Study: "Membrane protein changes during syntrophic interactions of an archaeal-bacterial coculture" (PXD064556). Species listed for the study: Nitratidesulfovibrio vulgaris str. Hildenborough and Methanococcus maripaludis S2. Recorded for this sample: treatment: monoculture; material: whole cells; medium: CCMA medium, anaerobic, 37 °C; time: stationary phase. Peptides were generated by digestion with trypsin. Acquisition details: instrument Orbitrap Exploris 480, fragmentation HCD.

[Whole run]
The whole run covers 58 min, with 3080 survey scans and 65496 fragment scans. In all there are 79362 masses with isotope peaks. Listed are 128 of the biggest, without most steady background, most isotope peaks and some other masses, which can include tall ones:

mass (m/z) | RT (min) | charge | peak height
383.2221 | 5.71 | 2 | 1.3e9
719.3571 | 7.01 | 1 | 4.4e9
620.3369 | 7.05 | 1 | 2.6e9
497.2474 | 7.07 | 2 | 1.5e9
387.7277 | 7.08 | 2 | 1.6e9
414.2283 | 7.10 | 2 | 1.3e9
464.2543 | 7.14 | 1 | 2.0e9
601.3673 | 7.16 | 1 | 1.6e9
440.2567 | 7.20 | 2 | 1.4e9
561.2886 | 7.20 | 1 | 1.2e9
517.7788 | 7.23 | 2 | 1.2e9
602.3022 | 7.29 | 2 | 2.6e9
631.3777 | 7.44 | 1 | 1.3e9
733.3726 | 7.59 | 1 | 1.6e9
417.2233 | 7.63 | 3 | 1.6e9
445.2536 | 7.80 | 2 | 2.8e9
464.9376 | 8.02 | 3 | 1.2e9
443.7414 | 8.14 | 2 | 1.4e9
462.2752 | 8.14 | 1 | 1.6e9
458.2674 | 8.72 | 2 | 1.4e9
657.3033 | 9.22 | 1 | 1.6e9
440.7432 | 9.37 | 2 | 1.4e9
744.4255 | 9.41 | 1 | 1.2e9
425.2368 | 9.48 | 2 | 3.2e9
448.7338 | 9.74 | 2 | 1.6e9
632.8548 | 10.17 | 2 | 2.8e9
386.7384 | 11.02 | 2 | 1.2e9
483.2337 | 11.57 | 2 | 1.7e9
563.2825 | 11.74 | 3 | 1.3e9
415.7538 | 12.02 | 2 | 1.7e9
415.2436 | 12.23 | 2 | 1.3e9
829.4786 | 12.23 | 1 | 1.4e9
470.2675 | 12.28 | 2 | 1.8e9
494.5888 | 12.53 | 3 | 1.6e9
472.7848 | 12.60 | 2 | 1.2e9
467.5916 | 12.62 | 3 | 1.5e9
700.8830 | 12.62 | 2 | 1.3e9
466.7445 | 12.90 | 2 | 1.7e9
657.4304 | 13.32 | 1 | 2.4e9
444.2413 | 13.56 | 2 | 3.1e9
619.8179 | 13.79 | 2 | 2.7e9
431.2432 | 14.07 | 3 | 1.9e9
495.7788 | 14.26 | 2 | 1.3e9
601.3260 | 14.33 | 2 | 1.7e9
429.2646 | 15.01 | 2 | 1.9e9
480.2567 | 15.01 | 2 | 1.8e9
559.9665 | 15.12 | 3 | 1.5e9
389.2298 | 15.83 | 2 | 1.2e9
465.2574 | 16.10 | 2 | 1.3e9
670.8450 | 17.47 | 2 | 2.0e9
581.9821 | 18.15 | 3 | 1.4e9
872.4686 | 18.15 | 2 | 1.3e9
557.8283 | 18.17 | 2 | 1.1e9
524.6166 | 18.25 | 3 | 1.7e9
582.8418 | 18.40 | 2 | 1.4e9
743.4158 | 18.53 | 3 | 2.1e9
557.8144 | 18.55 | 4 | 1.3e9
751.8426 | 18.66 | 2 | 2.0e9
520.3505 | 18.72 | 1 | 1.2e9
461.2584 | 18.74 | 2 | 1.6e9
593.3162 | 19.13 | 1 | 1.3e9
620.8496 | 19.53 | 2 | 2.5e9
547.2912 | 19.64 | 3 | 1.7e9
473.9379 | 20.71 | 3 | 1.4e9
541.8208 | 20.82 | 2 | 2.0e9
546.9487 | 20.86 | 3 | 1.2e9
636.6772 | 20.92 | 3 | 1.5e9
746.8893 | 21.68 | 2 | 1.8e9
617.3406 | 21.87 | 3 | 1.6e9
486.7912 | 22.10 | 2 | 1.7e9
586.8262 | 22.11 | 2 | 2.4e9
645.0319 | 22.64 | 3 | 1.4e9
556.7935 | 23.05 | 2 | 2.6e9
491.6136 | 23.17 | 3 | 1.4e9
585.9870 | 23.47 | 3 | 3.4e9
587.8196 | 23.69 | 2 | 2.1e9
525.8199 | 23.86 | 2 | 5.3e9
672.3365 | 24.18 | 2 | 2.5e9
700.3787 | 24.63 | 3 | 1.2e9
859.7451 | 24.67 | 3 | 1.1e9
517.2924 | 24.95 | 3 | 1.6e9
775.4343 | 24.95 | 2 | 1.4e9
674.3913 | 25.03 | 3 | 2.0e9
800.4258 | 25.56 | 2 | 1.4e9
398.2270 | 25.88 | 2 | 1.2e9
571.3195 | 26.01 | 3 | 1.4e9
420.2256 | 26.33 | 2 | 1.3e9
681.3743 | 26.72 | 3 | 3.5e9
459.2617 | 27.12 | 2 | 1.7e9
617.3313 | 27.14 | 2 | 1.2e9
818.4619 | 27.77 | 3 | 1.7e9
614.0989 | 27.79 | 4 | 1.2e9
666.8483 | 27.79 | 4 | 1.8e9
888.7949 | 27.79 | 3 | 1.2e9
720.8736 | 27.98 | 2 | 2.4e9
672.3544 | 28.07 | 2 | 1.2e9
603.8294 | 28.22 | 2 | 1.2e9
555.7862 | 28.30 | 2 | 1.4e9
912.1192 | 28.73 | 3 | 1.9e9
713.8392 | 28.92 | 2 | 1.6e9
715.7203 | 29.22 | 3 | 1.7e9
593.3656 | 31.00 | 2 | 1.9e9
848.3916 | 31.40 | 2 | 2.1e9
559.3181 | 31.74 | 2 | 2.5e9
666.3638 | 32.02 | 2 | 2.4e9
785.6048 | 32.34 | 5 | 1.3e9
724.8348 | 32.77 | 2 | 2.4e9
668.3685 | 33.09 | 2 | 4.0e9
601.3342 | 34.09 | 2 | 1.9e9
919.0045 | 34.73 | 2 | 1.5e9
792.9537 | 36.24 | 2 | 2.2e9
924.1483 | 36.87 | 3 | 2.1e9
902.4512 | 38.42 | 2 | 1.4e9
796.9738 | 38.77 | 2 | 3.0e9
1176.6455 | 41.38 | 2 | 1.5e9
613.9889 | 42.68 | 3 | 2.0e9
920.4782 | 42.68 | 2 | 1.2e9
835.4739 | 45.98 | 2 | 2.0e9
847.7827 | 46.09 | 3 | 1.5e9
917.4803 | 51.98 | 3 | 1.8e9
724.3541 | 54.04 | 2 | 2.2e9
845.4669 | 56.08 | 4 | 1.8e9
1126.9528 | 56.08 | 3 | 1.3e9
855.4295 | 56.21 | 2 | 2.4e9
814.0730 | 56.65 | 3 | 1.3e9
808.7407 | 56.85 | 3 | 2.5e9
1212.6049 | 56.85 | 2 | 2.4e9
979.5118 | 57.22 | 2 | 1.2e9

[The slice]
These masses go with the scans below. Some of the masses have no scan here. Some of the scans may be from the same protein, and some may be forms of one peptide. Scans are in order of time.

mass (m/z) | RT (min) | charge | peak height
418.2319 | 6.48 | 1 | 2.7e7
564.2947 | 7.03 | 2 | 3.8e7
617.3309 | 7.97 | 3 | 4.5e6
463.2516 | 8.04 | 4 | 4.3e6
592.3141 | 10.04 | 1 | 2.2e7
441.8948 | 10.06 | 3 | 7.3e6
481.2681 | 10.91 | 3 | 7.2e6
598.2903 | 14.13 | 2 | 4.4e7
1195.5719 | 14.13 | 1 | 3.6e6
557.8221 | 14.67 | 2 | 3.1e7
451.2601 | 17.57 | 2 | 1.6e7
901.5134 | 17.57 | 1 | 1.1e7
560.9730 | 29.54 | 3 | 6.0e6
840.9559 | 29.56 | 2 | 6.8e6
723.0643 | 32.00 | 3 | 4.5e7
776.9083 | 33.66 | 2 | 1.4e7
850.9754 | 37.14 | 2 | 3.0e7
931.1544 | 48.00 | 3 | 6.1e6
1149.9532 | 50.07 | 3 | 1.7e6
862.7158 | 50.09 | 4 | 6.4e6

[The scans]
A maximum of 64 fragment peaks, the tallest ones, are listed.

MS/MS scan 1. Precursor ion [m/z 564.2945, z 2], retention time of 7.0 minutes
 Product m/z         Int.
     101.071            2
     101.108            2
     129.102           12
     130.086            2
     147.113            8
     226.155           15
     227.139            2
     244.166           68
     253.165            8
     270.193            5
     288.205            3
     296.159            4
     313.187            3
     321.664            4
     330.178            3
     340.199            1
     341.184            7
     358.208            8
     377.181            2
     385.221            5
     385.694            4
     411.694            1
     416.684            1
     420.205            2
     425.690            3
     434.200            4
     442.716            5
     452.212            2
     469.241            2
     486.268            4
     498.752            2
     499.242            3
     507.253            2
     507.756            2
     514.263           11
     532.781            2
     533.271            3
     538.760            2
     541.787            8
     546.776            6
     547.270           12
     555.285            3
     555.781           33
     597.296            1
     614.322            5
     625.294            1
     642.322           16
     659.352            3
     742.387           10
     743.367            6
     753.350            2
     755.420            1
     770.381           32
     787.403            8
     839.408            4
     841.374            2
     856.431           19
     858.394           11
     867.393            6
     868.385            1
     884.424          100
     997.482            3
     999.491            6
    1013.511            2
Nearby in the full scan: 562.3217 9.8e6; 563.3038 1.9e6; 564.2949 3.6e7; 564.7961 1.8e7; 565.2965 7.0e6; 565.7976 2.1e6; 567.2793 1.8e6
First choice: LRDEQQNPK (confidence 99%)
Source protein: GTP1/OBG family:ATP/GTP-binding site motif A (P-loop):TGS domain:Small GTP-binding protein domain (MMP1443, Q6LXA9)
Peak assignments: y1 = 147.113, y2 = 244.166, y3 = 358.208, y4 = 486.268, y5 = 614.322, y6 = 743.367, y7 = 858.394, y8²⁺ = 507.756, b2 = 270.193, b3 = 385.221, b4 = 514.263, b5 = 642.322, b5²⁺ = 321.664, b6 = 770.381, b6²⁺ = 385.694, b7 = 884.424, b7²⁺ = 442.716, y1-H2O = 129.102, y1-NH3 = 130.086, y2-H2O = 226.155, y2-NH3 = 227.139, y3-H2O = 340.199, y3-NH3 = 341.184, y4-NH3 = 469.241, y5-NH3 = 597.296, y7-NH3 = 841.374, y8-H2O²⁺ = 498.752, y8-NH3²⁺ = 499.242, b2-NH3 = 253.165, b5-NH3 = 625.294, b6-NH3 = 753.350, b6-NH3²⁺ = 377.181, b7-NH3 = 867.393, b7-NH3²⁺ = 434.200, a6 = 742.387, a7 = 856.431, p-H2O²⁺ = 555.285, p-NH3²⁺ = 555.781, imm Q = 101.071, imm K = 101.108

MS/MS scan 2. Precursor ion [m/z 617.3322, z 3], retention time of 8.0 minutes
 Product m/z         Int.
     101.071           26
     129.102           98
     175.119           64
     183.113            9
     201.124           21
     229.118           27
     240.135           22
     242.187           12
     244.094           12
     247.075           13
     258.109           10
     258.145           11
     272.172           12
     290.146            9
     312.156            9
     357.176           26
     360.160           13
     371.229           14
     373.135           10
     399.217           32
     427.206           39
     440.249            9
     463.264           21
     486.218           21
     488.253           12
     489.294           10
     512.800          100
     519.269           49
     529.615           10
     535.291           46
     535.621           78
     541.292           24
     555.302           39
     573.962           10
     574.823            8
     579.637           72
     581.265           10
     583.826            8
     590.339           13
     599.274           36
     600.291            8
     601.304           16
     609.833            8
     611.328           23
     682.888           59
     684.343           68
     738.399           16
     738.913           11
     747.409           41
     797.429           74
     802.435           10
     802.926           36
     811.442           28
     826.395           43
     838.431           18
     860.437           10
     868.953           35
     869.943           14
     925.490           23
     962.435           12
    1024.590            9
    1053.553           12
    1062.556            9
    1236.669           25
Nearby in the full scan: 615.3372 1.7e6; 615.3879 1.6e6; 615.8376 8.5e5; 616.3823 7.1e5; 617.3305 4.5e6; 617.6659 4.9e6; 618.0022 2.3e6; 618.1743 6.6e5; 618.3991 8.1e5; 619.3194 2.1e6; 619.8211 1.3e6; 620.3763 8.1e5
First choice: LDQEKPDVKIEKHDR (confidence 99%)
Source protein: GTP1/OBG family:ATP/GTP-binding site motif A (P-loop):TGS domain:Small GTP-binding protein domain (MMP1443, Q6LXA9)
Peak assignments: y1 = 175.119, y2 = 290.146, y3 = 427.206, y4 = 555.302, y5 = 684.343, y6 = 797.429, y6²⁺ = 399.217, y7²⁺ = 463.264, y8 = 1024.590, y8²⁺ = 512.800, y10 = 1236.669, y11²⁺ = 682.888, y12²⁺ = 747.409, y13²⁺ = 811.442, y13³⁺ = 541.292, y14²⁺ = 868.953, y14³⁺ = 579.637, b2 = 229.118, b3 = 357.176, b4 = 486.218, b7 = 826.395, b9 = 1053.553, b10²⁺ = 583.826, b14²⁺ = 838.431, y10-H2O²⁺ = 609.833, y12-H2O²⁺ = 738.399, y13-H2O²⁺ = 802.435, y13-NH3²⁺ = 802.926, y14-NH3²⁺ = 860.437, b10-H2O²⁺ = 574.823, a2 = 201.124, p-H2O³⁺ = 611.328, p²⁺ = 925.490, internal-EK-H2O = 240.135, internal-KI = 242.187, internal-DQ = 244.094, internal-QE = 258.109, internal-EK = 258.145, internal-PDV = 312.156, internal-KIE = 371.229, internal-DQE = 373.135, internal-KPDV = 440.249, imm Q = 101.071

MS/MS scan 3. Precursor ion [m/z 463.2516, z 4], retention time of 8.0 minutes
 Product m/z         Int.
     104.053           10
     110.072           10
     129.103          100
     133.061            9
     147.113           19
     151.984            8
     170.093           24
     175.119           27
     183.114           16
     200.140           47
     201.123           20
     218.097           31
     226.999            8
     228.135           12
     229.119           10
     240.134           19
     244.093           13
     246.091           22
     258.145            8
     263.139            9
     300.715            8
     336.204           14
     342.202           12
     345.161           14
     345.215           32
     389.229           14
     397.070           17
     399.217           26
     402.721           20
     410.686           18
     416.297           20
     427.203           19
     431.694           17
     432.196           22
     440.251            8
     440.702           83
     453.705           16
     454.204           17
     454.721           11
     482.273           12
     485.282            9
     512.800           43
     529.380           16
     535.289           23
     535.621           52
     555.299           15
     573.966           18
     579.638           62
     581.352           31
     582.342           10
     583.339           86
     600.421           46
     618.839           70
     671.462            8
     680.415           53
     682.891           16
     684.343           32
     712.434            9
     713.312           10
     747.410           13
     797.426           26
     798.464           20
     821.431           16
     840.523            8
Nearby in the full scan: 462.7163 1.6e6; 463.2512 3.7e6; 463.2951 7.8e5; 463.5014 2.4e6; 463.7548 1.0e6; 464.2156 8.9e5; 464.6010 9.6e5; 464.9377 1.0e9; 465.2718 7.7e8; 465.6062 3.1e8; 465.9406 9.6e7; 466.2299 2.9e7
The same neutral mass as scan 2, at another charge and at about the same time. The peaks in common include scan 2's y4, y5, y6, y6²⁺, y8²⁺, y11²⁺, y12²⁺ and y14³⁺.
First choice: LDQEKPDVKIEKHDR (confidence 99%)
Source protein: GTP1/OBG family:ATP/GTP-binding site motif A (P-loop):TGS domain:Small GTP-binding protein domain (MMP1443, Q6LXA9)
Peak assignments: y1 = 175.119, y3 = 427.203, y4 = 555.299, y5 = 684.343, y6 = 797.426, y6²⁺ = 399.217, y8²⁺ = 512.800, y8³⁺ = 342.202, y10²⁺ = 618.839, y11²⁺ = 682.891, y12²⁺ = 747.410, y14³⁺ = 579.638, b2 = 229.119, b8-NH3²⁺ = 454.721, a2 = 201.123, internal-KPDV = 440.251, imm H = 110.072

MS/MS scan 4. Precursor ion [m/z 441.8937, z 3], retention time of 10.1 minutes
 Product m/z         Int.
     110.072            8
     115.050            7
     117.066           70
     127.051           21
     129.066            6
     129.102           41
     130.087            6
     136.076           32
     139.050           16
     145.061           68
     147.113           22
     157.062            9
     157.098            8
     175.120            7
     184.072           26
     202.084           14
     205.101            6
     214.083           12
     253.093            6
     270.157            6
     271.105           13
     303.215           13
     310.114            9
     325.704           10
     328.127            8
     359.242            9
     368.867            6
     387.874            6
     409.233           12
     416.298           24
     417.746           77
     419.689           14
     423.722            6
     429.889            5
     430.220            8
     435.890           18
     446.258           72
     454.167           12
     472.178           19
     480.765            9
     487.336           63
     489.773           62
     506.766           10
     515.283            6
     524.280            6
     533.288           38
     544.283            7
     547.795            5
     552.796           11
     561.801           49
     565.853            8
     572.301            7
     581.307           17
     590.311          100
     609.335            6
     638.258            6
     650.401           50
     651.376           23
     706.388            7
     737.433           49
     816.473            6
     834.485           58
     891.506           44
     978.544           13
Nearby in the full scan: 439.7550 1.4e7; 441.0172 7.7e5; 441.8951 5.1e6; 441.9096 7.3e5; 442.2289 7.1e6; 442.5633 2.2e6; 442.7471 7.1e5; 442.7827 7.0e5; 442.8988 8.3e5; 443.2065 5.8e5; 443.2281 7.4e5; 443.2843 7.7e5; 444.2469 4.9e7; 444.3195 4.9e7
First choice: GSGGSSGPSYAIRK (confidence 99%)
Source protein: GTP1/OBG family:ATP/GTP-binding site motif A (P-loop):TGS domain:Small GTP-binding protein domain (MMP1443, Q6LXA9)
Peak assignments: y1 = 147.113, y2 = 303.215, y3 = 416.298, y4 = 487.336, y5 = 650.401, y5²⁺ = 325.704, y6 = 737.433, y7 = 834.485, y7²⁺ = 417.746, y8 = 891.506, y8²⁺ = 446.258, y9 = 978.544, y9²⁺ = 489.773, y10²⁺ = 533.288, y11²⁺ = 561.801, y12²⁺ = 590.311, b2 = 145.061, b3 = 202.084, y1-H2O = 129.102, y1-NH3 = 130.087, y7-H2O = 816.473, y7-NH3²⁺ = 409.233, y9-H2O²⁺ = 480.765, y10-H2O²⁺ = 524.280, y11-H2O²⁺ = 552.796, y12-H2O²⁺ = 581.307, b2-H2O = 127.051, b3-H2O = 184.072, b5-H2O = 328.127, b7-H2O = 472.178, a2 = 117.066, p-H2O³⁺ = 435.890, internal-GG = 115.050, imm Y = 136.076

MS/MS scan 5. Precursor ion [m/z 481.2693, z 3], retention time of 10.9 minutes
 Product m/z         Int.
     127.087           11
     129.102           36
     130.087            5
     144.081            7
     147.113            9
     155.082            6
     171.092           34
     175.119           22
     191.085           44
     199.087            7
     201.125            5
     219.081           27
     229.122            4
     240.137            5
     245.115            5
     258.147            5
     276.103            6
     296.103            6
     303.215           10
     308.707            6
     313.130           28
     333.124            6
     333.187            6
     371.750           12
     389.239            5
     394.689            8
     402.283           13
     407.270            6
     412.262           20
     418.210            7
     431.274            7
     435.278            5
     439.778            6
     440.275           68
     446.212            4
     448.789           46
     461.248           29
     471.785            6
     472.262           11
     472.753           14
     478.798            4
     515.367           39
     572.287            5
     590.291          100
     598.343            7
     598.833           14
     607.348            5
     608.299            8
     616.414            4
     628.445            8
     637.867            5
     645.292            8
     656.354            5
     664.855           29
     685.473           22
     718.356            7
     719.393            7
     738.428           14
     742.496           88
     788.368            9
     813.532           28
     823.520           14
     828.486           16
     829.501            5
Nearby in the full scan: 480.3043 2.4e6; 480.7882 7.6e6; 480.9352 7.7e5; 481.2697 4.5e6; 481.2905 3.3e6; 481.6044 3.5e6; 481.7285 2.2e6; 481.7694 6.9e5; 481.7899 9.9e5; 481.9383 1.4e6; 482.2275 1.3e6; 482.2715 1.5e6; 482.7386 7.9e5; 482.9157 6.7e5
Against scan 2, this peptide measures about 408.19 Da lighter. Recurring here: that scan's b2. Shifted by that mass, divided by the ion's charge: that scan's y4 to 147.113 (y1 here), y6 to 389.239 (y3 here), y8 to 616.414 (y5 here), y8²⁺ to 308.707 (y5²⁺ here), y10 to 828.486 (y7 here).
First choice: LDQEKPDVKIEK (confidence 90%)
Source protein: GTP1/OBG family:ATP/GTP-binding site motif A (P-loop):TGS domain:Small GTP-binding protein domain (MMP1443, Q6LXA9)
Peak assignments: y1 = 147.113, y3 = 389.239, y5 = 616.414, y5²⁺ = 308.707, y7 = 828.486, y8²⁺ = 478.798, y10²⁺ = 607.348, y11²⁺ = 664.855, b2 = 229.122, y1-H2O = 129.102, y1-NH3 = 130.087, y2-H2O = 258.147, y10-H2O²⁺ = 598.343, y10-NH3²⁺ = 598.833, y11-NH3²⁺ = 656.354, a2 = 201.125
Probable co-eluting peptide: M[+15.9949]AGGILVKR, 2+, precursor 480.79. Ions: y1 = 175.119, b2 = 219.081, b3 = 276.103, y2 = 303.215, b4 = 333.124, y3 = 402.283, b5 = 446.212, y4 = 515.367, y6 = 685.473, y7 = 742.496, y8 = 813.532

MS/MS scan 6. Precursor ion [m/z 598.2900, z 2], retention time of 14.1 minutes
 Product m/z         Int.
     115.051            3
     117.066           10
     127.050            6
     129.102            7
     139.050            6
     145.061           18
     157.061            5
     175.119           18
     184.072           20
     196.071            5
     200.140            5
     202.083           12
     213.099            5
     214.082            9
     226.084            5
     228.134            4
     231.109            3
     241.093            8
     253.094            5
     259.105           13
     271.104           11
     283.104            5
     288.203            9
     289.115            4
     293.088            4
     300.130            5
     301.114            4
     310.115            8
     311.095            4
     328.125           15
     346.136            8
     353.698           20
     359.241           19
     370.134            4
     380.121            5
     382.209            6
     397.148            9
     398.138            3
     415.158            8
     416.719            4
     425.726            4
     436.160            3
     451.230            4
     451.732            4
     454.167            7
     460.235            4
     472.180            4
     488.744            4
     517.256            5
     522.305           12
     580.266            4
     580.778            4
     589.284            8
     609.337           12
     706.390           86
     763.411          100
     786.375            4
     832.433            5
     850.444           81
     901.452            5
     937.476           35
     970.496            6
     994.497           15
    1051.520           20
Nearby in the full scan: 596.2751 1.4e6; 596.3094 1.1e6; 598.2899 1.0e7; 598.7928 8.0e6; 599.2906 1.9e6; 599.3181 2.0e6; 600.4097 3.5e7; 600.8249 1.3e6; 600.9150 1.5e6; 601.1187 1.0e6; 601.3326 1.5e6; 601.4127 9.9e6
Relative to scan 4, this peptide measures about 128.09 Da lighter. Recurring here: that scan's b2 and b3. Moved by the same mass: scan 4's y2 to 175.119 (y1 here), y3 to 288.203 (y2 here), y4 to 359.241 (y3 here), y5 to 522.305 (y4 here), y6 to 609.337 (y5 here).
First choice: GSGGSSGPSYAIR (confidence 99%)
Source protein: GTP1/OBG family:ATP/GTP-binding site motif A (P-loop):TGS domain:Small GTP-binding protein domain (MMP1443, Q6LXA9)
Peak assignments: y1 = 175.119, y2 = 288.203, y3 = 359.241, y4 = 522.305, y5 = 609.337, y6 = 706.390, y6²⁺ = 353.698, y7 = 763.411, y7²⁺ = 382.209, y8 = 850.444, y8²⁺ = 425.726, y9 = 937.476, y10 = 994.497, y11 = 1051.520, b2 = 145.061, b3 = 202.083, b4 = 259.105, b5 = 346.136, y8-H2O = 832.433, y8-H2O²⁺ = 416.719, y9-H2O²⁺ = 460.235, y10-H2O²⁺ = 488.744, y11-H2O²⁺ = 517.256, b2-H2O = 127.050, b3-H2O = 184.072, b4-H2O = 241.093, b5-H2O = 328.125, b6-H2O = 415.158, b7-H2O = 472.180, a2 = 117.066, a4 = 231.109, p-H2O²⁺ = 589.284, internal-GG = 115.051, internal-SGGS = 289.115

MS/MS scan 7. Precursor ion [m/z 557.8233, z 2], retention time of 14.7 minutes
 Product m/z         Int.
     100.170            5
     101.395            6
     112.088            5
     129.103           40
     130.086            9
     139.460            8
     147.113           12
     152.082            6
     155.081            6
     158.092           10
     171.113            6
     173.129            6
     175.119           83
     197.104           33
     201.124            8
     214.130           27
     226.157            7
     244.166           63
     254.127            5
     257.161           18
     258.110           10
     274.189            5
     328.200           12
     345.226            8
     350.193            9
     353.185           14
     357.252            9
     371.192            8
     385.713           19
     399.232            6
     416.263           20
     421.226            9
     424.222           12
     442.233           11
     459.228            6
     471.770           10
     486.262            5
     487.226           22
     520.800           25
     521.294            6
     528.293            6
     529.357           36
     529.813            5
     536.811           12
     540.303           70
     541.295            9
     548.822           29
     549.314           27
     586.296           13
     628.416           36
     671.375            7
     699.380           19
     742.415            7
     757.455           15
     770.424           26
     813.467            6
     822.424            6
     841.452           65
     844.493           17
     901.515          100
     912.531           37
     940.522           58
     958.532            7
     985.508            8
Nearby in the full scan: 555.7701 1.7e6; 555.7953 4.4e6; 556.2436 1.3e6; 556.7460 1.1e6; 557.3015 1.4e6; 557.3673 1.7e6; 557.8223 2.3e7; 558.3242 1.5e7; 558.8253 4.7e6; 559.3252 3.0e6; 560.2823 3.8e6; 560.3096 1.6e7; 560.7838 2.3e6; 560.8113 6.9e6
First choice: GRGSEVLAAVR (confidence 99%)
Source protein: GTP1/OBG family:ATP/GTP-binding site motif A (P-loop):TGS domain:Small GTP-binding protein domain (MMP1443, Q6LXA9)
Peak assignments: y1 = 175.119, y2 = 274.189, y3 = 345.226, y4 = 416.263, y6 = 628.416, y7 = 757.455, y8 = 844.493, y9 = 901.515, b2 = 214.130, b5 = 487.226, b6 = 586.296, b7 = 699.380, b7²⁺ = 350.193, b8 = 770.424, b8²⁺ = 385.713, b9 = 841.452, b9²⁺ = 421.226, b10 = 940.522, y1-NH3 = 158.092, y2-NH3 = 257.161, y3-NH3 = 328.200, y4-NH3 = 399.232, y10-NH3²⁺ = 520.800, b2-NH3 = 197.104, b3-NH3 = 254.127, a10 = 912.531, p-H2O²⁺ = 548.822, p-NH3²⁺ = 549.314, internal-AV = 171.113, imm R-NH3 = 112.088

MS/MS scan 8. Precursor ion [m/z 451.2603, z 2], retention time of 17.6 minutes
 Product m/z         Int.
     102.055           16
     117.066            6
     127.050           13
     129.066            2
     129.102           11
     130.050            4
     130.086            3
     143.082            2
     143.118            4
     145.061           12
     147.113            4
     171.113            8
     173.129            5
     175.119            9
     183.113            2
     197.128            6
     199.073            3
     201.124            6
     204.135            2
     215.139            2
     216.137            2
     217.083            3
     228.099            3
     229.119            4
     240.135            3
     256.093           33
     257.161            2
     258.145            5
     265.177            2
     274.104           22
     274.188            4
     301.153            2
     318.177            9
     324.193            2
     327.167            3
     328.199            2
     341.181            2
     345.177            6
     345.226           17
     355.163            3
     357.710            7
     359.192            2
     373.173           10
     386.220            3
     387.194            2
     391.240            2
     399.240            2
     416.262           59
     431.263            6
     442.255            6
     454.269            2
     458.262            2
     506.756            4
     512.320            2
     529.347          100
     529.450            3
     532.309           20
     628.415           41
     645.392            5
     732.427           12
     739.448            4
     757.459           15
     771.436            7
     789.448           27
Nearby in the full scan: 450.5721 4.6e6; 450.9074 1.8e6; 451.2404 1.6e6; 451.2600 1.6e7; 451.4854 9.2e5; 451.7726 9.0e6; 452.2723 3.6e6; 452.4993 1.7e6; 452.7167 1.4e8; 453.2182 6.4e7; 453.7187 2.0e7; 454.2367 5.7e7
Compared with scan 7, the neutral mass is about 213.13 Da lighter. Recurring here: scan 7's y1, y2, y3, y4, y6 and y7. Moved by the same mass: scan 7's b5 to 274.104 (b3 here), b6 to 373.173 (b4 here).
First choice: GSEVLAAVR (confidence 99%)
Source protein: GTP1/OBG family:ATP/GTP-binding site motif A (P-loop):TGS domain:Small GTP-binding protein domain (MMP1443, Q6LXA9)
Peak assignments: y1 = 175.119, y2 = 274.188, y3 = 345.226, y4 = 416.262, y5 = 529.347, y5²⁺ = 265.177, y6 = 628.415, y7 = 757.459, b2 = 145.061, b3 = 274.104, b4 = 373.173, y2-NH3 = 257.161, y3-NH3 = 328.199, y4-NH3 = 399.240, y5-NH3 = 512.320, y7-H2O = 739.448, b2-H2O = 127.050, b3-H2O = 256.093, b4-H2O = 355.163, a2 = 117.066, a4 = 345.177, p-H2O²⁺ = 442.255, internal-AA = 143.082, internal-AV-CO = 143.118, internal-AV = 171.113, internal-SE-H2O = 199.073, internal-EV-CO = 201.124, internal-SE = 217.083, internal-EV = 229.119, imm E = 102.055

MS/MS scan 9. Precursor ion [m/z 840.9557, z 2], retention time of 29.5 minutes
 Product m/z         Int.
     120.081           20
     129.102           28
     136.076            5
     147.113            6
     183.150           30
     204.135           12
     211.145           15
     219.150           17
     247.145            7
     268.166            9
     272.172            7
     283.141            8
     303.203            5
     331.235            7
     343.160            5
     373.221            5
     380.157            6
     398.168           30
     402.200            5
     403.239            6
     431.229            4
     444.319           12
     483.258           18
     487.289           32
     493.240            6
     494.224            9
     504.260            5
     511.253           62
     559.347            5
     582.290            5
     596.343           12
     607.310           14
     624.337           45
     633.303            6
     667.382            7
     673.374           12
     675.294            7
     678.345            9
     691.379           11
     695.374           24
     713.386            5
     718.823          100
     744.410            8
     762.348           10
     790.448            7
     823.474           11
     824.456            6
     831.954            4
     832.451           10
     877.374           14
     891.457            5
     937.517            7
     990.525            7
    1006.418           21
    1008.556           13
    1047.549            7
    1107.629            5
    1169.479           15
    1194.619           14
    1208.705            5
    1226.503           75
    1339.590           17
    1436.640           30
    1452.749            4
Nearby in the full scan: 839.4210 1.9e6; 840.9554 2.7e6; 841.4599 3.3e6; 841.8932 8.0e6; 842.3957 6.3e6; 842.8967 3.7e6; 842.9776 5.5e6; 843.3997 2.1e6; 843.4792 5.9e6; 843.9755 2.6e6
First choice: KTGDATVAFVGFPSVGK (confidence 99%)
Source protein: GTP1/OBG family:ATP/GTP-binding site motif A (P-loop):TGS domain:Small GTP-binding protein domain (MMP1443, Q6LXA9)
Peak assignments: y1 = 147.113, y2 = 204.135, y3 = 303.203, y5 = 487.289, y7 = 691.379, y8 = 790.448, y9 = 937.517, y10 = 1008.556, y11 = 1107.629, b4 = 402.200, b9 = 891.457, b10 = 990.525, b11 = 1047.549, b12 = 1194.619, y1-H2O = 129.102, y7-H2O = 673.374, p-H2O²⁺ = 831.954, imm F = 120.081
Probable co-eluting peptide: FVPLGYEDEEMTPR, 2+, precursor 841.90. Ions: b2 = 247.145, y2 = 272.172, y3 = 373.221, y4 = 504.260, y5 = 633.303, y6 = 762.348, y7 = 877.374, y8 = 1006.418, y9 = 1169.479, y10 = 1226.503, y11 = 1339.590, y12 = 1436.640

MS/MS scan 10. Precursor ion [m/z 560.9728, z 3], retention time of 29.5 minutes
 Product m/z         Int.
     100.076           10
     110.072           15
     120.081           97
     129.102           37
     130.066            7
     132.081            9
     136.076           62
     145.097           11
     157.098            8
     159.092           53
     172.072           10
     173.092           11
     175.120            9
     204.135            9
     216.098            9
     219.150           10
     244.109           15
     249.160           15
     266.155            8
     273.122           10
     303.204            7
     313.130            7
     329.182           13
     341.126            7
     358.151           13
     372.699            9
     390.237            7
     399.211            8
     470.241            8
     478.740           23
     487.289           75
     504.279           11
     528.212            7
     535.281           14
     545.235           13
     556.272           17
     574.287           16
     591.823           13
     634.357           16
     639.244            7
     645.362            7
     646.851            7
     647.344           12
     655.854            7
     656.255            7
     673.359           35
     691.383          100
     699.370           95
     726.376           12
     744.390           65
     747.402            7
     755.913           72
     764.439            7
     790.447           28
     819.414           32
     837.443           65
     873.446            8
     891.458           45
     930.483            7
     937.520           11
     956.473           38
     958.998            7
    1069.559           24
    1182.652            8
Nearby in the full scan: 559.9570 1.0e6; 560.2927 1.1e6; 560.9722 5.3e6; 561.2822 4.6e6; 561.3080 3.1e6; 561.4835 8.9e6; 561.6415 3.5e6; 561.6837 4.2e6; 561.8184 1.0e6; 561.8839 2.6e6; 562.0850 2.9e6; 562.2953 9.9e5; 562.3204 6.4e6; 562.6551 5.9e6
Same neutral mass as scan 9, in a different charge state and at about the same time. Shared peaks include scan 9's b9, y2, y3, y5, y7, y8 and y9.
First choice: KTGDATVAFVGFPSVGK (confidence 99%)
Source protein: GTP1/OBG family:ATP/GTP-binding site motif A (P-loop):TGS domain:Small GTP-binding protein domain (MMP1443, Q6LXA9)
Peak assignments: y2 = 204.135, y3 = 303.204, y4 = 390.237, y5 = 487.289, y6 = 634.357, y7 = 691.383, y8 = 790.447, y9 = 937.520, y15²⁺ = 726.376, b6 = 574.287, b7 = 673.359, b8 = 744.390, b8²⁺ = 372.699, b9 = 891.458, y1-H2O = 129.102, b6-H2O = 556.272, b9-H2O = 873.446, a7 = 645.362, imm F = 120.081

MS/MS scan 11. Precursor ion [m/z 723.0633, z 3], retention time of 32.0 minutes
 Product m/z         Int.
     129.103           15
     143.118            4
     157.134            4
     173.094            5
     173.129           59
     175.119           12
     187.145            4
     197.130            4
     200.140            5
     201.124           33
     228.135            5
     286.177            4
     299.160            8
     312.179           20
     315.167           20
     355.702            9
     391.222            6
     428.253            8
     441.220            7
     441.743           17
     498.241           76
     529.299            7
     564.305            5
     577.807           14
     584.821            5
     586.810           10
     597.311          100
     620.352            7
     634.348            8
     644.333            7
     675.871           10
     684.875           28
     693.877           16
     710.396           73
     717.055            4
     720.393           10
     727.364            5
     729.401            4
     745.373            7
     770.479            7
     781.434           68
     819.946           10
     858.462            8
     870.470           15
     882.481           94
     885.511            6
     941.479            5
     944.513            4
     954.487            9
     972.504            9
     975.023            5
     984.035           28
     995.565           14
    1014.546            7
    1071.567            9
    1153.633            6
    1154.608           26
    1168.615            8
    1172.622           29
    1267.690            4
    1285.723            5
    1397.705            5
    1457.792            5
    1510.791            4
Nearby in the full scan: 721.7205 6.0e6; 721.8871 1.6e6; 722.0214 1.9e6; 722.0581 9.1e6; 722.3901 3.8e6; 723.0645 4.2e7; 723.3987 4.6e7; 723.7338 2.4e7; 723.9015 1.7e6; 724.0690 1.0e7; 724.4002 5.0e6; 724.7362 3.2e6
First choice: TVNLTKIDEGTITAIVGEHR (confidence 99%)
Source protein: GTP1/OBG family:ATP/GTP-binding site motif A (P-loop):TGS domain:Small GTP-binding protein domain (MMP1443, Q6LXA9)
Peak assignments: y1 = 175.119, y2 = 312.179, y3 = 441.220, y4 = 498.241, y5 = 597.311, y5²⁺ = 299.160, y6 = 710.396, y6²⁺ = 355.702, y7 = 781.434, y7²⁺ = 391.222, y8 = 882.481, y8²⁺ = 441.743, y9 = 995.565, y11 = 1153.633, y13 = 1397.705, y14 = 1510.791, y15²⁺ = 819.946, y16²⁺ = 870.470, y18²⁺ = 984.035, b2 = 201.124, b3 = 315.167, b4 = 428.253, b5 = 529.299, b7 = 770.479, b8 = 885.511, b9 = 1014.546, b10 = 1071.567, b11 = 1172.622, b11²⁺ = 586.810, b13²⁺ = 693.877, b14 = 1457.792, b14²⁺ = 729.401, y18-H2O²⁺ = 975.023, b11-H2O = 1154.608, b11-H2O²⁺ = 577.807, b12-H2O = 1267.690, b12-H2O²⁺ = 634.348, b13-H2O²⁺ = 684.875, b14-H2O²⁺ = 720.393, a2 = 173.129, p-H2O³⁺ = 717.055, internal-TA = 173.094, internal-NL-CO = 200.140, internal-NL = 228.135, internal-ITA = 286.177

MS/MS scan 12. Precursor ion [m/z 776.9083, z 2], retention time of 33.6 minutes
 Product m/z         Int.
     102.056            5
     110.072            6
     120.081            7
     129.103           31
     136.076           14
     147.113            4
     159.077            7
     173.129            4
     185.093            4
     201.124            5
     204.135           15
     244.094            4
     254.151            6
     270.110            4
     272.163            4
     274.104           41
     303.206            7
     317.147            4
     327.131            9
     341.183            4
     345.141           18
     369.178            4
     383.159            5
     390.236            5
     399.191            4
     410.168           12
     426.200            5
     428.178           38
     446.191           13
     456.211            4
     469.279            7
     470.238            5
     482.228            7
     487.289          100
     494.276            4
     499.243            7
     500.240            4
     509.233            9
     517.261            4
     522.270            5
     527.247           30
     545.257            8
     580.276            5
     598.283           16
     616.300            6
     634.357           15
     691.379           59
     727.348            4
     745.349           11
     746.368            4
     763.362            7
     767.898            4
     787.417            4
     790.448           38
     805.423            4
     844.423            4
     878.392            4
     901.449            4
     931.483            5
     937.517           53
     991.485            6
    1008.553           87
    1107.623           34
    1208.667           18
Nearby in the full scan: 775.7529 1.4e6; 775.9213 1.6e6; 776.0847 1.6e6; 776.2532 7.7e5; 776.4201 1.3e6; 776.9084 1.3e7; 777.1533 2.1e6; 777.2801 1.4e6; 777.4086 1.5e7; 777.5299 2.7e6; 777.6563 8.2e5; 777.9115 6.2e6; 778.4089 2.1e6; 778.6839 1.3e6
Against scan 10, this peptide measures about 128.09 Da lighter. Shared peaks include that scan's y2, y3, y4, y5, y6, y7, y8 and y9. Shifted by that mass: that scan's b6 to 446.191 (b5 here), b7 to 545.257 (b6 here), b8 to 616.300 (b7 here), b9 to 763.362 (b8 here).
First choice: TGDATVAFVGFPSVGK (confidence 99%)
Source protein: GTP1/OBG family:ATP/GTP-binding site motif A (P-loop):TGS domain:Small GTP-binding protein domain (MMP1443, Q6LXA9)
Peak assignments: y1 = 147.113, y2 = 204.135, y3 = 303.206, y4 = 390.236, y5 = 487.289, y6 = 634.357, y7 = 691.379, y8 = 790.448, y9 = 937.517, y10 = 1008.553, y11 = 1107.623, y12 = 1208.667, b2 = 159.077, b3 = 274.104, b4 = 345.141, b5 = 446.191, b6 = 545.257, b7 = 616.300, b8 = 763.362, y1-H2O = 129.103, y5-H2O = 469.279, b4-H2O = 327.131, b5-H2O = 428.178, b6-H2O = 527.247, b7-H2O = 598.283, b8-H2O = 745.349, b9-H2O = 844.423, b10-H2O = 901.449, a4 = 317.147, a6 = 517.261, p-H2O²⁺ = 767.898, internal-TV-CO = 173.129, internal-PS = 185.093, internal-TV = 201.124, internal-GDA = 244.094, internal-ATV-H2O = 254.151, internal-ATV = 272.163, internal-PSVG = 341.183, imm F = 120.081

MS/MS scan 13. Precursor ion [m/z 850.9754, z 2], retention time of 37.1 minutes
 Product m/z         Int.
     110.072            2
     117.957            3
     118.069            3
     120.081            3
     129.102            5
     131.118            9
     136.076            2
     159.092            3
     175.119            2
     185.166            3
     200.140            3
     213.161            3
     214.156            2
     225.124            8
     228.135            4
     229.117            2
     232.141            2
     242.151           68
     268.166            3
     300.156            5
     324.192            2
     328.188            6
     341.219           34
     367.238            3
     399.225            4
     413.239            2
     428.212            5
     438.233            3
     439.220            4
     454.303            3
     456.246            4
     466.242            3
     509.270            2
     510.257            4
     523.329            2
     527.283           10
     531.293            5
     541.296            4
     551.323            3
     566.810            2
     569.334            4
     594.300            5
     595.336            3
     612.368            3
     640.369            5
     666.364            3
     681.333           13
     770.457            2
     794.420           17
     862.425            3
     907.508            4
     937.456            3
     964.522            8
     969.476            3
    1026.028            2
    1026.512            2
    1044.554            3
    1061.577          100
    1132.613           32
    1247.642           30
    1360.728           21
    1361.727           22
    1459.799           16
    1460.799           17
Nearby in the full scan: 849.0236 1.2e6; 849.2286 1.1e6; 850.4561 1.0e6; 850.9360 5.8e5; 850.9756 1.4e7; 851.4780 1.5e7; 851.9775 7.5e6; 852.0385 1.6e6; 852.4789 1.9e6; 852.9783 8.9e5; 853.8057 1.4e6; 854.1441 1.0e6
First choice: IQVLDAPGIISGASFGR (confidence 99%)
Source protein: GTP1/OBG family:ATP/GTP-binding site motif A (P-loop):TGS domain:Small GTP-binding protein domain (MMP1443, Q6LXA9)
Peak assignments: y1 = 175.119, y2 = 232.141, y4 = 466.242, y6 = 594.300, y7 = 681.333, y8 = 794.420, y10 = 964.522, y11 = 1061.577, y11²⁺ = 531.293, y12 = 1132.613, y12²⁺ = 566.810, y13 = 1247.642, y14 = 1360.728, y15 = 1459.799, b2 = 242.151, b3 = 341.219, b4 = 454.303, b5 = 569.334, b6 = 640.369, y11-NH3 = 1044.554, b2-NH3 = 225.124, b3-NH3 = 324.192, b5-H2O = 551.323, a2 = 214.156, internal-VL-CO = 185.166, internal-QV-CO = 200.140, internal-VL = 213.161, internal-QV = 228.135, internal-LD = 229.117, internal-PGI = 268.166, internal-LDA = 300.156, internal-VLD = 328.188, internal-VLDA = 399.225, internal-QVLD = 456.246, imm F = 120.081, y14 isotope = 1361.727, y15 isotope = 1460.799

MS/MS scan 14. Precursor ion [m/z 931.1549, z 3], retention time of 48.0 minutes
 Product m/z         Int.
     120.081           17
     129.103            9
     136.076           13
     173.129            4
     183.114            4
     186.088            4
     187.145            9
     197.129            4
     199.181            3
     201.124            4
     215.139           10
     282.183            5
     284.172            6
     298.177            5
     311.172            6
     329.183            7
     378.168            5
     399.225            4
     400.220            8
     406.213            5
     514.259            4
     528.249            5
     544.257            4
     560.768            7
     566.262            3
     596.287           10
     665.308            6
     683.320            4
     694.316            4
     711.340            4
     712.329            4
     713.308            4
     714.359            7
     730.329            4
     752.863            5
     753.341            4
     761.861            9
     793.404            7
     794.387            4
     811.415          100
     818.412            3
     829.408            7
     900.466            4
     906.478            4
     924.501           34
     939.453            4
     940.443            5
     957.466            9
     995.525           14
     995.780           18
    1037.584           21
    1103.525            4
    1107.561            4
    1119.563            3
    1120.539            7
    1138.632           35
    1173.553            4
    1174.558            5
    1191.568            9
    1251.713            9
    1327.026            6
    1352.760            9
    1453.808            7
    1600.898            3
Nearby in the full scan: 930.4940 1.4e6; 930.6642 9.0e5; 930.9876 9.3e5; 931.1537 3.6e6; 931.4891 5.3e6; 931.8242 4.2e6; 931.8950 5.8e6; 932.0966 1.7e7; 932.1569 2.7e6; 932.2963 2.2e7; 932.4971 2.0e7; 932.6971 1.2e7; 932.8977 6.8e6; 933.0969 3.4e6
First choice: LTNANSEVGAYAFTTLTIIPGLMEHK (confidence 99%)
Source protein: GTP1/OBG family:ATP/GTP-binding site motif A (P-loop):TGS domain:Small GTP-binding protein domain (MMP1443, Q6LXA9)
Peak assignments: y2 = 284.172, y4 = 544.257, y6 = 714.359, y7 = 811.415, y7²⁺ = 406.213, y8 = 924.501, y9 = 1037.584, y10 = 1138.632, y11 = 1251.713, y12 = 1352.760, y13 = 1453.808, y14 = 1600.898, b2 = 215.139, b3 = 329.183, b4 = 400.220, b5 = 514.259, b8 = 829.408, b10 = 957.466, b11 = 1120.539, b12 = 1191.568, y1-H2O = 129.103, y7-H2O = 793.404, y7-NH3 = 794.387, y8-H2O = 906.478, b2-H2O = 197.129, b3-H2O = 311.172, b7-H2O = 712.329, b7-NH3 = 713.308, b10-H2O = 939.453, b10-NH3 = 940.443, b12-H2O = 1173.553, a2 = 187.145, internal-NA = 186.088, internal-PGLME = 528.249, internal-PGLMEH = 665.308, imm F = 120.081, imm Y = 136.076, b12-H2O isotope = 1174.558

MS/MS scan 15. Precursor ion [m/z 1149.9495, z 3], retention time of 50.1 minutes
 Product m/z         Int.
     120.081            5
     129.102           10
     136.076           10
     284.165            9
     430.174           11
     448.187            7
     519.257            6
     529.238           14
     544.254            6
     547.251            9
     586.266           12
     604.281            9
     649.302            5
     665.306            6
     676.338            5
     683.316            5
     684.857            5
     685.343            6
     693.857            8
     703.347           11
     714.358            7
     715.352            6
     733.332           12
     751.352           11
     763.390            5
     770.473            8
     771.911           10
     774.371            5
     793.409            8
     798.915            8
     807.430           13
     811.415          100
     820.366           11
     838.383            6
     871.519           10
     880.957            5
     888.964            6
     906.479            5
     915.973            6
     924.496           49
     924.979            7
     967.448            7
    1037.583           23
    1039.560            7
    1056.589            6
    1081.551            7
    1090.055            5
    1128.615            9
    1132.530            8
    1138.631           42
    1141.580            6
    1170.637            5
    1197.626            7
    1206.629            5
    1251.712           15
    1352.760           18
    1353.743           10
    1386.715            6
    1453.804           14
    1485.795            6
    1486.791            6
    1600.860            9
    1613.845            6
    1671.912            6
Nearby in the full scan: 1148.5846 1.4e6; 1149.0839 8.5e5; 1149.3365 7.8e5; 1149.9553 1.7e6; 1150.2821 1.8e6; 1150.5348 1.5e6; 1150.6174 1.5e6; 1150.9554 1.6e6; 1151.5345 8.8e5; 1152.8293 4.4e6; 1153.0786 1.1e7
Relative to scan 14, the neutral mass is about 656.38 Da heavier. Recurring here: that scan's y6, y7, y8, y9, y10, y11, y12 and y13. Shifted by that mass: scan 14's b2 to 871.519 (b8 here), b4 to 1056.589 (b10 here), b5 to 1170.637 (b11 here), b8 to 1485.795 (b14 here), b10 to 1613.845 (b16 here).
First choice: STLLNKLTNANSEVGAYAFTTLTIIPGLMEHK (confidence 99%)
Source protein: GTP1/OBG family:ATP/GTP-binding site motif A (P-loop):TGS domain:Small GTP-binding protein domain (MMP1443, Q6LXA9)
Peak assignments: y4 = 544.254, y6 = 714.358, y7 = 811.415, y8 = 924.496, y9 = 1037.583, y10 = 1138.631, y11 = 1251.712, y12 = 1352.760, y13 = 1453.804, y14 = 1600.860, y15 = 1671.912, b7 = 770.473, b8 = 871.519, b10 = 1056.589, b11 = 1170.637, b13 = 1386.715, b13²⁺ = 693.857, b14 = 1485.795, b15²⁺ = 771.911, b16 = 1613.845, b16²⁺ = 807.430, b17²⁺ = 888.964, y1-H2O = 129.102, y7-H2O = 793.409, y8-H2O = 906.479, b3-H2O = 284.165, b10-NH3 = 1039.560, b13-H2O²⁺ = 684.857, b13-NH3²⁺ = 685.343, b15-NH3²⁺ = 763.390, b16-NH3²⁺ = 798.915, b18-NH3²⁺ = 915.973, b21-H2O²⁺ = 1090.055, b23-NH3²⁺ = 1197.626, internal-PGLMEH = 665.306, imm F = 120.081, imm Y = 136.076, b14 isotope = 1486.791

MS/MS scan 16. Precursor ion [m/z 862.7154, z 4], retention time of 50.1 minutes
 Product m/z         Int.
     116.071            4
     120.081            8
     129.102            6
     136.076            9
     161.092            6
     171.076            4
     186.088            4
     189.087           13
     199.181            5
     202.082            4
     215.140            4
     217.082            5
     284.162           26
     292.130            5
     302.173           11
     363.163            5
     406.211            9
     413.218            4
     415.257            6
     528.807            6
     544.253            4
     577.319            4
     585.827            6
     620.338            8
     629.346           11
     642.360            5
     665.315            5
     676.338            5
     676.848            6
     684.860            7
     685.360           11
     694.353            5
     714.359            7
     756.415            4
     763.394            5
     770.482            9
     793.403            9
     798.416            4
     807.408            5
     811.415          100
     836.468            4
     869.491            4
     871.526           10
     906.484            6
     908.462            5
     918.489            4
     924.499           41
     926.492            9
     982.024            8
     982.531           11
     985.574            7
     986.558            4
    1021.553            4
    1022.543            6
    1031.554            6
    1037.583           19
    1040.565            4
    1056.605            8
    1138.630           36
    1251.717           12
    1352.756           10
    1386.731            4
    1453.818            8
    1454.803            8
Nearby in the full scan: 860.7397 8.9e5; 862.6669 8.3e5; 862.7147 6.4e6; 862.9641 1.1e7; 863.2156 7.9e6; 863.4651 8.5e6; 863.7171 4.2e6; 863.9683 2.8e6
The same neutral mass as scan 15, in a different charge state and at about the same time. Recurring here: that scan's y6, y7, y8, y9, y10, y11, y12 and y13.
First choice: STLLNKLTNANSEVGAYAFTTLTIIPGLMEHK (confidence 99%)
Source protein: GTP1/OBG family:ATP/GTP-binding site motif A (P-loop):TGS domain:Small GTP-binding protein domain (MMP1443, Q6LXA9)
Peak assignments: y3 = 413.218, y4 = 544.253, y6 = 714.359, y7 = 811.415, y7²⁺ = 406.211, y8 = 924.499, y9 = 1037.583, y10 = 1138.630, y11 = 1251.717, y12 = 1352.756, y13 = 1453.818, y15²⁺ = 836.468, y18²⁺ = 982.024, y19²⁺ = 1031.554, b2 = 189.087, b3 = 302.173, b4 = 415.257, b7 = 770.482, b8 = 871.526, b9 = 985.574, b10 = 1056.605, b10²⁺ = 528.807, b11²⁺ = 585.827, b12²⁺ = 629.346, b13 = 1386.731, y1-H2O = 129.102, y7-H2O = 793.403, y8-H2O = 906.484, y19-H2O²⁺ = 1022.543, b2-H2O = 171.076, b3-H2O = 284.162, b11-NH3²⁺ = 577.319, b12-H2O²⁺ = 620.338, b13-H2O²⁺ = 684.860, b13-NH3²⁺ = 685.360, b15-NH3²⁺ = 763.394, b16-H2O²⁺ = 798.416, a2 = 161.092, internal-NA = 186.088, internal-NS = 202.082, internal-TL = 215.140, internal-SE = 217.082, internal-GAY = 292.130, imm F = 120.081, imm Y = 136.076, y18²⁺ isotope = 982.531

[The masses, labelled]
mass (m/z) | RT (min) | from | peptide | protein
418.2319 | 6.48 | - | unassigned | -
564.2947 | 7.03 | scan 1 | LRDEQQNPK | GTP1/OBG family:ATP/GTP-binding site motif A (P-loop):TGS domain:Small GTP-binding protein domain (Q6LXA9)
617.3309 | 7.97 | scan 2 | LDQEKPDVKIEKHDR | GTP1/OBG family:ATP/GTP-binding site motif A (P-loop):TGS domain:Small GTP-binding protein domain (Q6LXA9)
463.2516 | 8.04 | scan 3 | LDQEKPDVKIEKHDR | GTP1/OBG family:ATP/GTP-binding site motif A (P-loop):TGS domain:Small GTP-binding protein domain (Q6LXA9)
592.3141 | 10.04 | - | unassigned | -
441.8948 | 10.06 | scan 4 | GSGGSSGPSYAIRK | GTP1/OBG family:ATP/GTP-binding site motif A (P-loop):TGS domain:Small GTP-binding protein domain (Q6LXA9)
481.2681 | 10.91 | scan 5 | LDQEKPDVKIEK | GTP1/OBG family:ATP/GTP-binding site motif A (P-loop):TGS domain:Small GTP-binding protein domain (Q6LXA9)
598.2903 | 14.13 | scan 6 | GSGGSSGPSYAIR | GTP1/OBG family:ATP/GTP-binding site motif A (P-loop):TGS domain:Small GTP-binding protein domain (Q6LXA9)
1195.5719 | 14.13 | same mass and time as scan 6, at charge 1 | GSGGSSGPSYAIR | GTP1/OBG family:ATP/GTP-binding site motif A (P-loop):TGS domain:Small GTP-binding protein domain (Q6LXA9)
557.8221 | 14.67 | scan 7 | GRGSEVLAAVR | GTP1/OBG family:ATP/GTP-binding site motif A (P-loop):TGS domain:Small GTP-binding protein domain (Q6LXA9)
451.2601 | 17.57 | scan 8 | GSEVLAAVR | GTP1/OBG family:ATP/GTP-binding site motif A (P-loop):TGS domain:Small GTP-binding protein domain (Q6LXA9)
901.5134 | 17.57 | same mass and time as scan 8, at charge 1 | GSEVLAAVR | GTP1/OBG family:ATP/GTP-binding site motif A (P-loop):TGS domain:Small GTP-binding protein domain (Q6LXA9)
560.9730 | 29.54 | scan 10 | KTGDATVAFVGFPSVGK | GTP1/OBG family:ATP/GTP-binding site motif A (P-loop):TGS domain:Small GTP-binding protein domain (Q6LXA9)
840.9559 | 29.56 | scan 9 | KTGDATVAFVGFPSVGK | GTP1/OBG family:ATP/GTP-binding site motif A (P-loop):TGS domain:Small GTP-binding protein domain (Q6LXA9)
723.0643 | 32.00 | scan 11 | TVNLTKIDEGTITAIVGEHR | GTP1/OBG family:ATP/GTP-binding site motif A (P-loop):TGS domain:Small GTP-binding protein domain (Q6LXA9)
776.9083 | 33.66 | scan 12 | TGDATVAFVGFPSVGK | GTP1/OBG family:ATP/GTP-binding site motif A (P-loop):TGS domain:Small GTP-binding protein domain (Q6LXA9)
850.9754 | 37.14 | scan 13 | IQVLDAPGIISGASFGR | GTP1/OBG family:ATP/GTP-binding site motif A (P-loop):TGS domain:Small GTP-binding protein domain (Q6LXA9)
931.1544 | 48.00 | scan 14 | LTNANSEVGAYAFTTLTIIPGLMEHK | GTP1/OBG family:ATP/GTP-binding site motif A (P-loop):TGS domain:Small GTP-binding protein domain (Q6LXA9)
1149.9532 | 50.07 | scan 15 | STLLNKLTNANSEVGAYAFTTLTIIPGLMEHK | GTP1/OBG family:ATP/GTP-binding site motif A (P-loop):TGS domain:Small GTP-binding protein domain (Q6LXA9)
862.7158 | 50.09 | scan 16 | STLLNKLTNANSEVGAYAFTTLTIIPGLMEHK | GTP1/OBG family:ATP/GTP-binding site motif A (P-loop):TGS domain:Small GTP-binding protein domain (Q6LXA9)

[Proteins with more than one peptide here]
- Scans 1, 2, 3, 4, 5, 6, 7, 8, 9, 10, 11, 12, 13, 14, 15 and 16: 13 peptides of GTP1/OBG family:ATP/GTP-binding site motif A (P-loop):TGS domain:Small GTP-binding protein domain (MMP1443, Q6LXA9). These scans cover residues 42-112, 116-143, 174-188 and 196-215 of its 374 residues.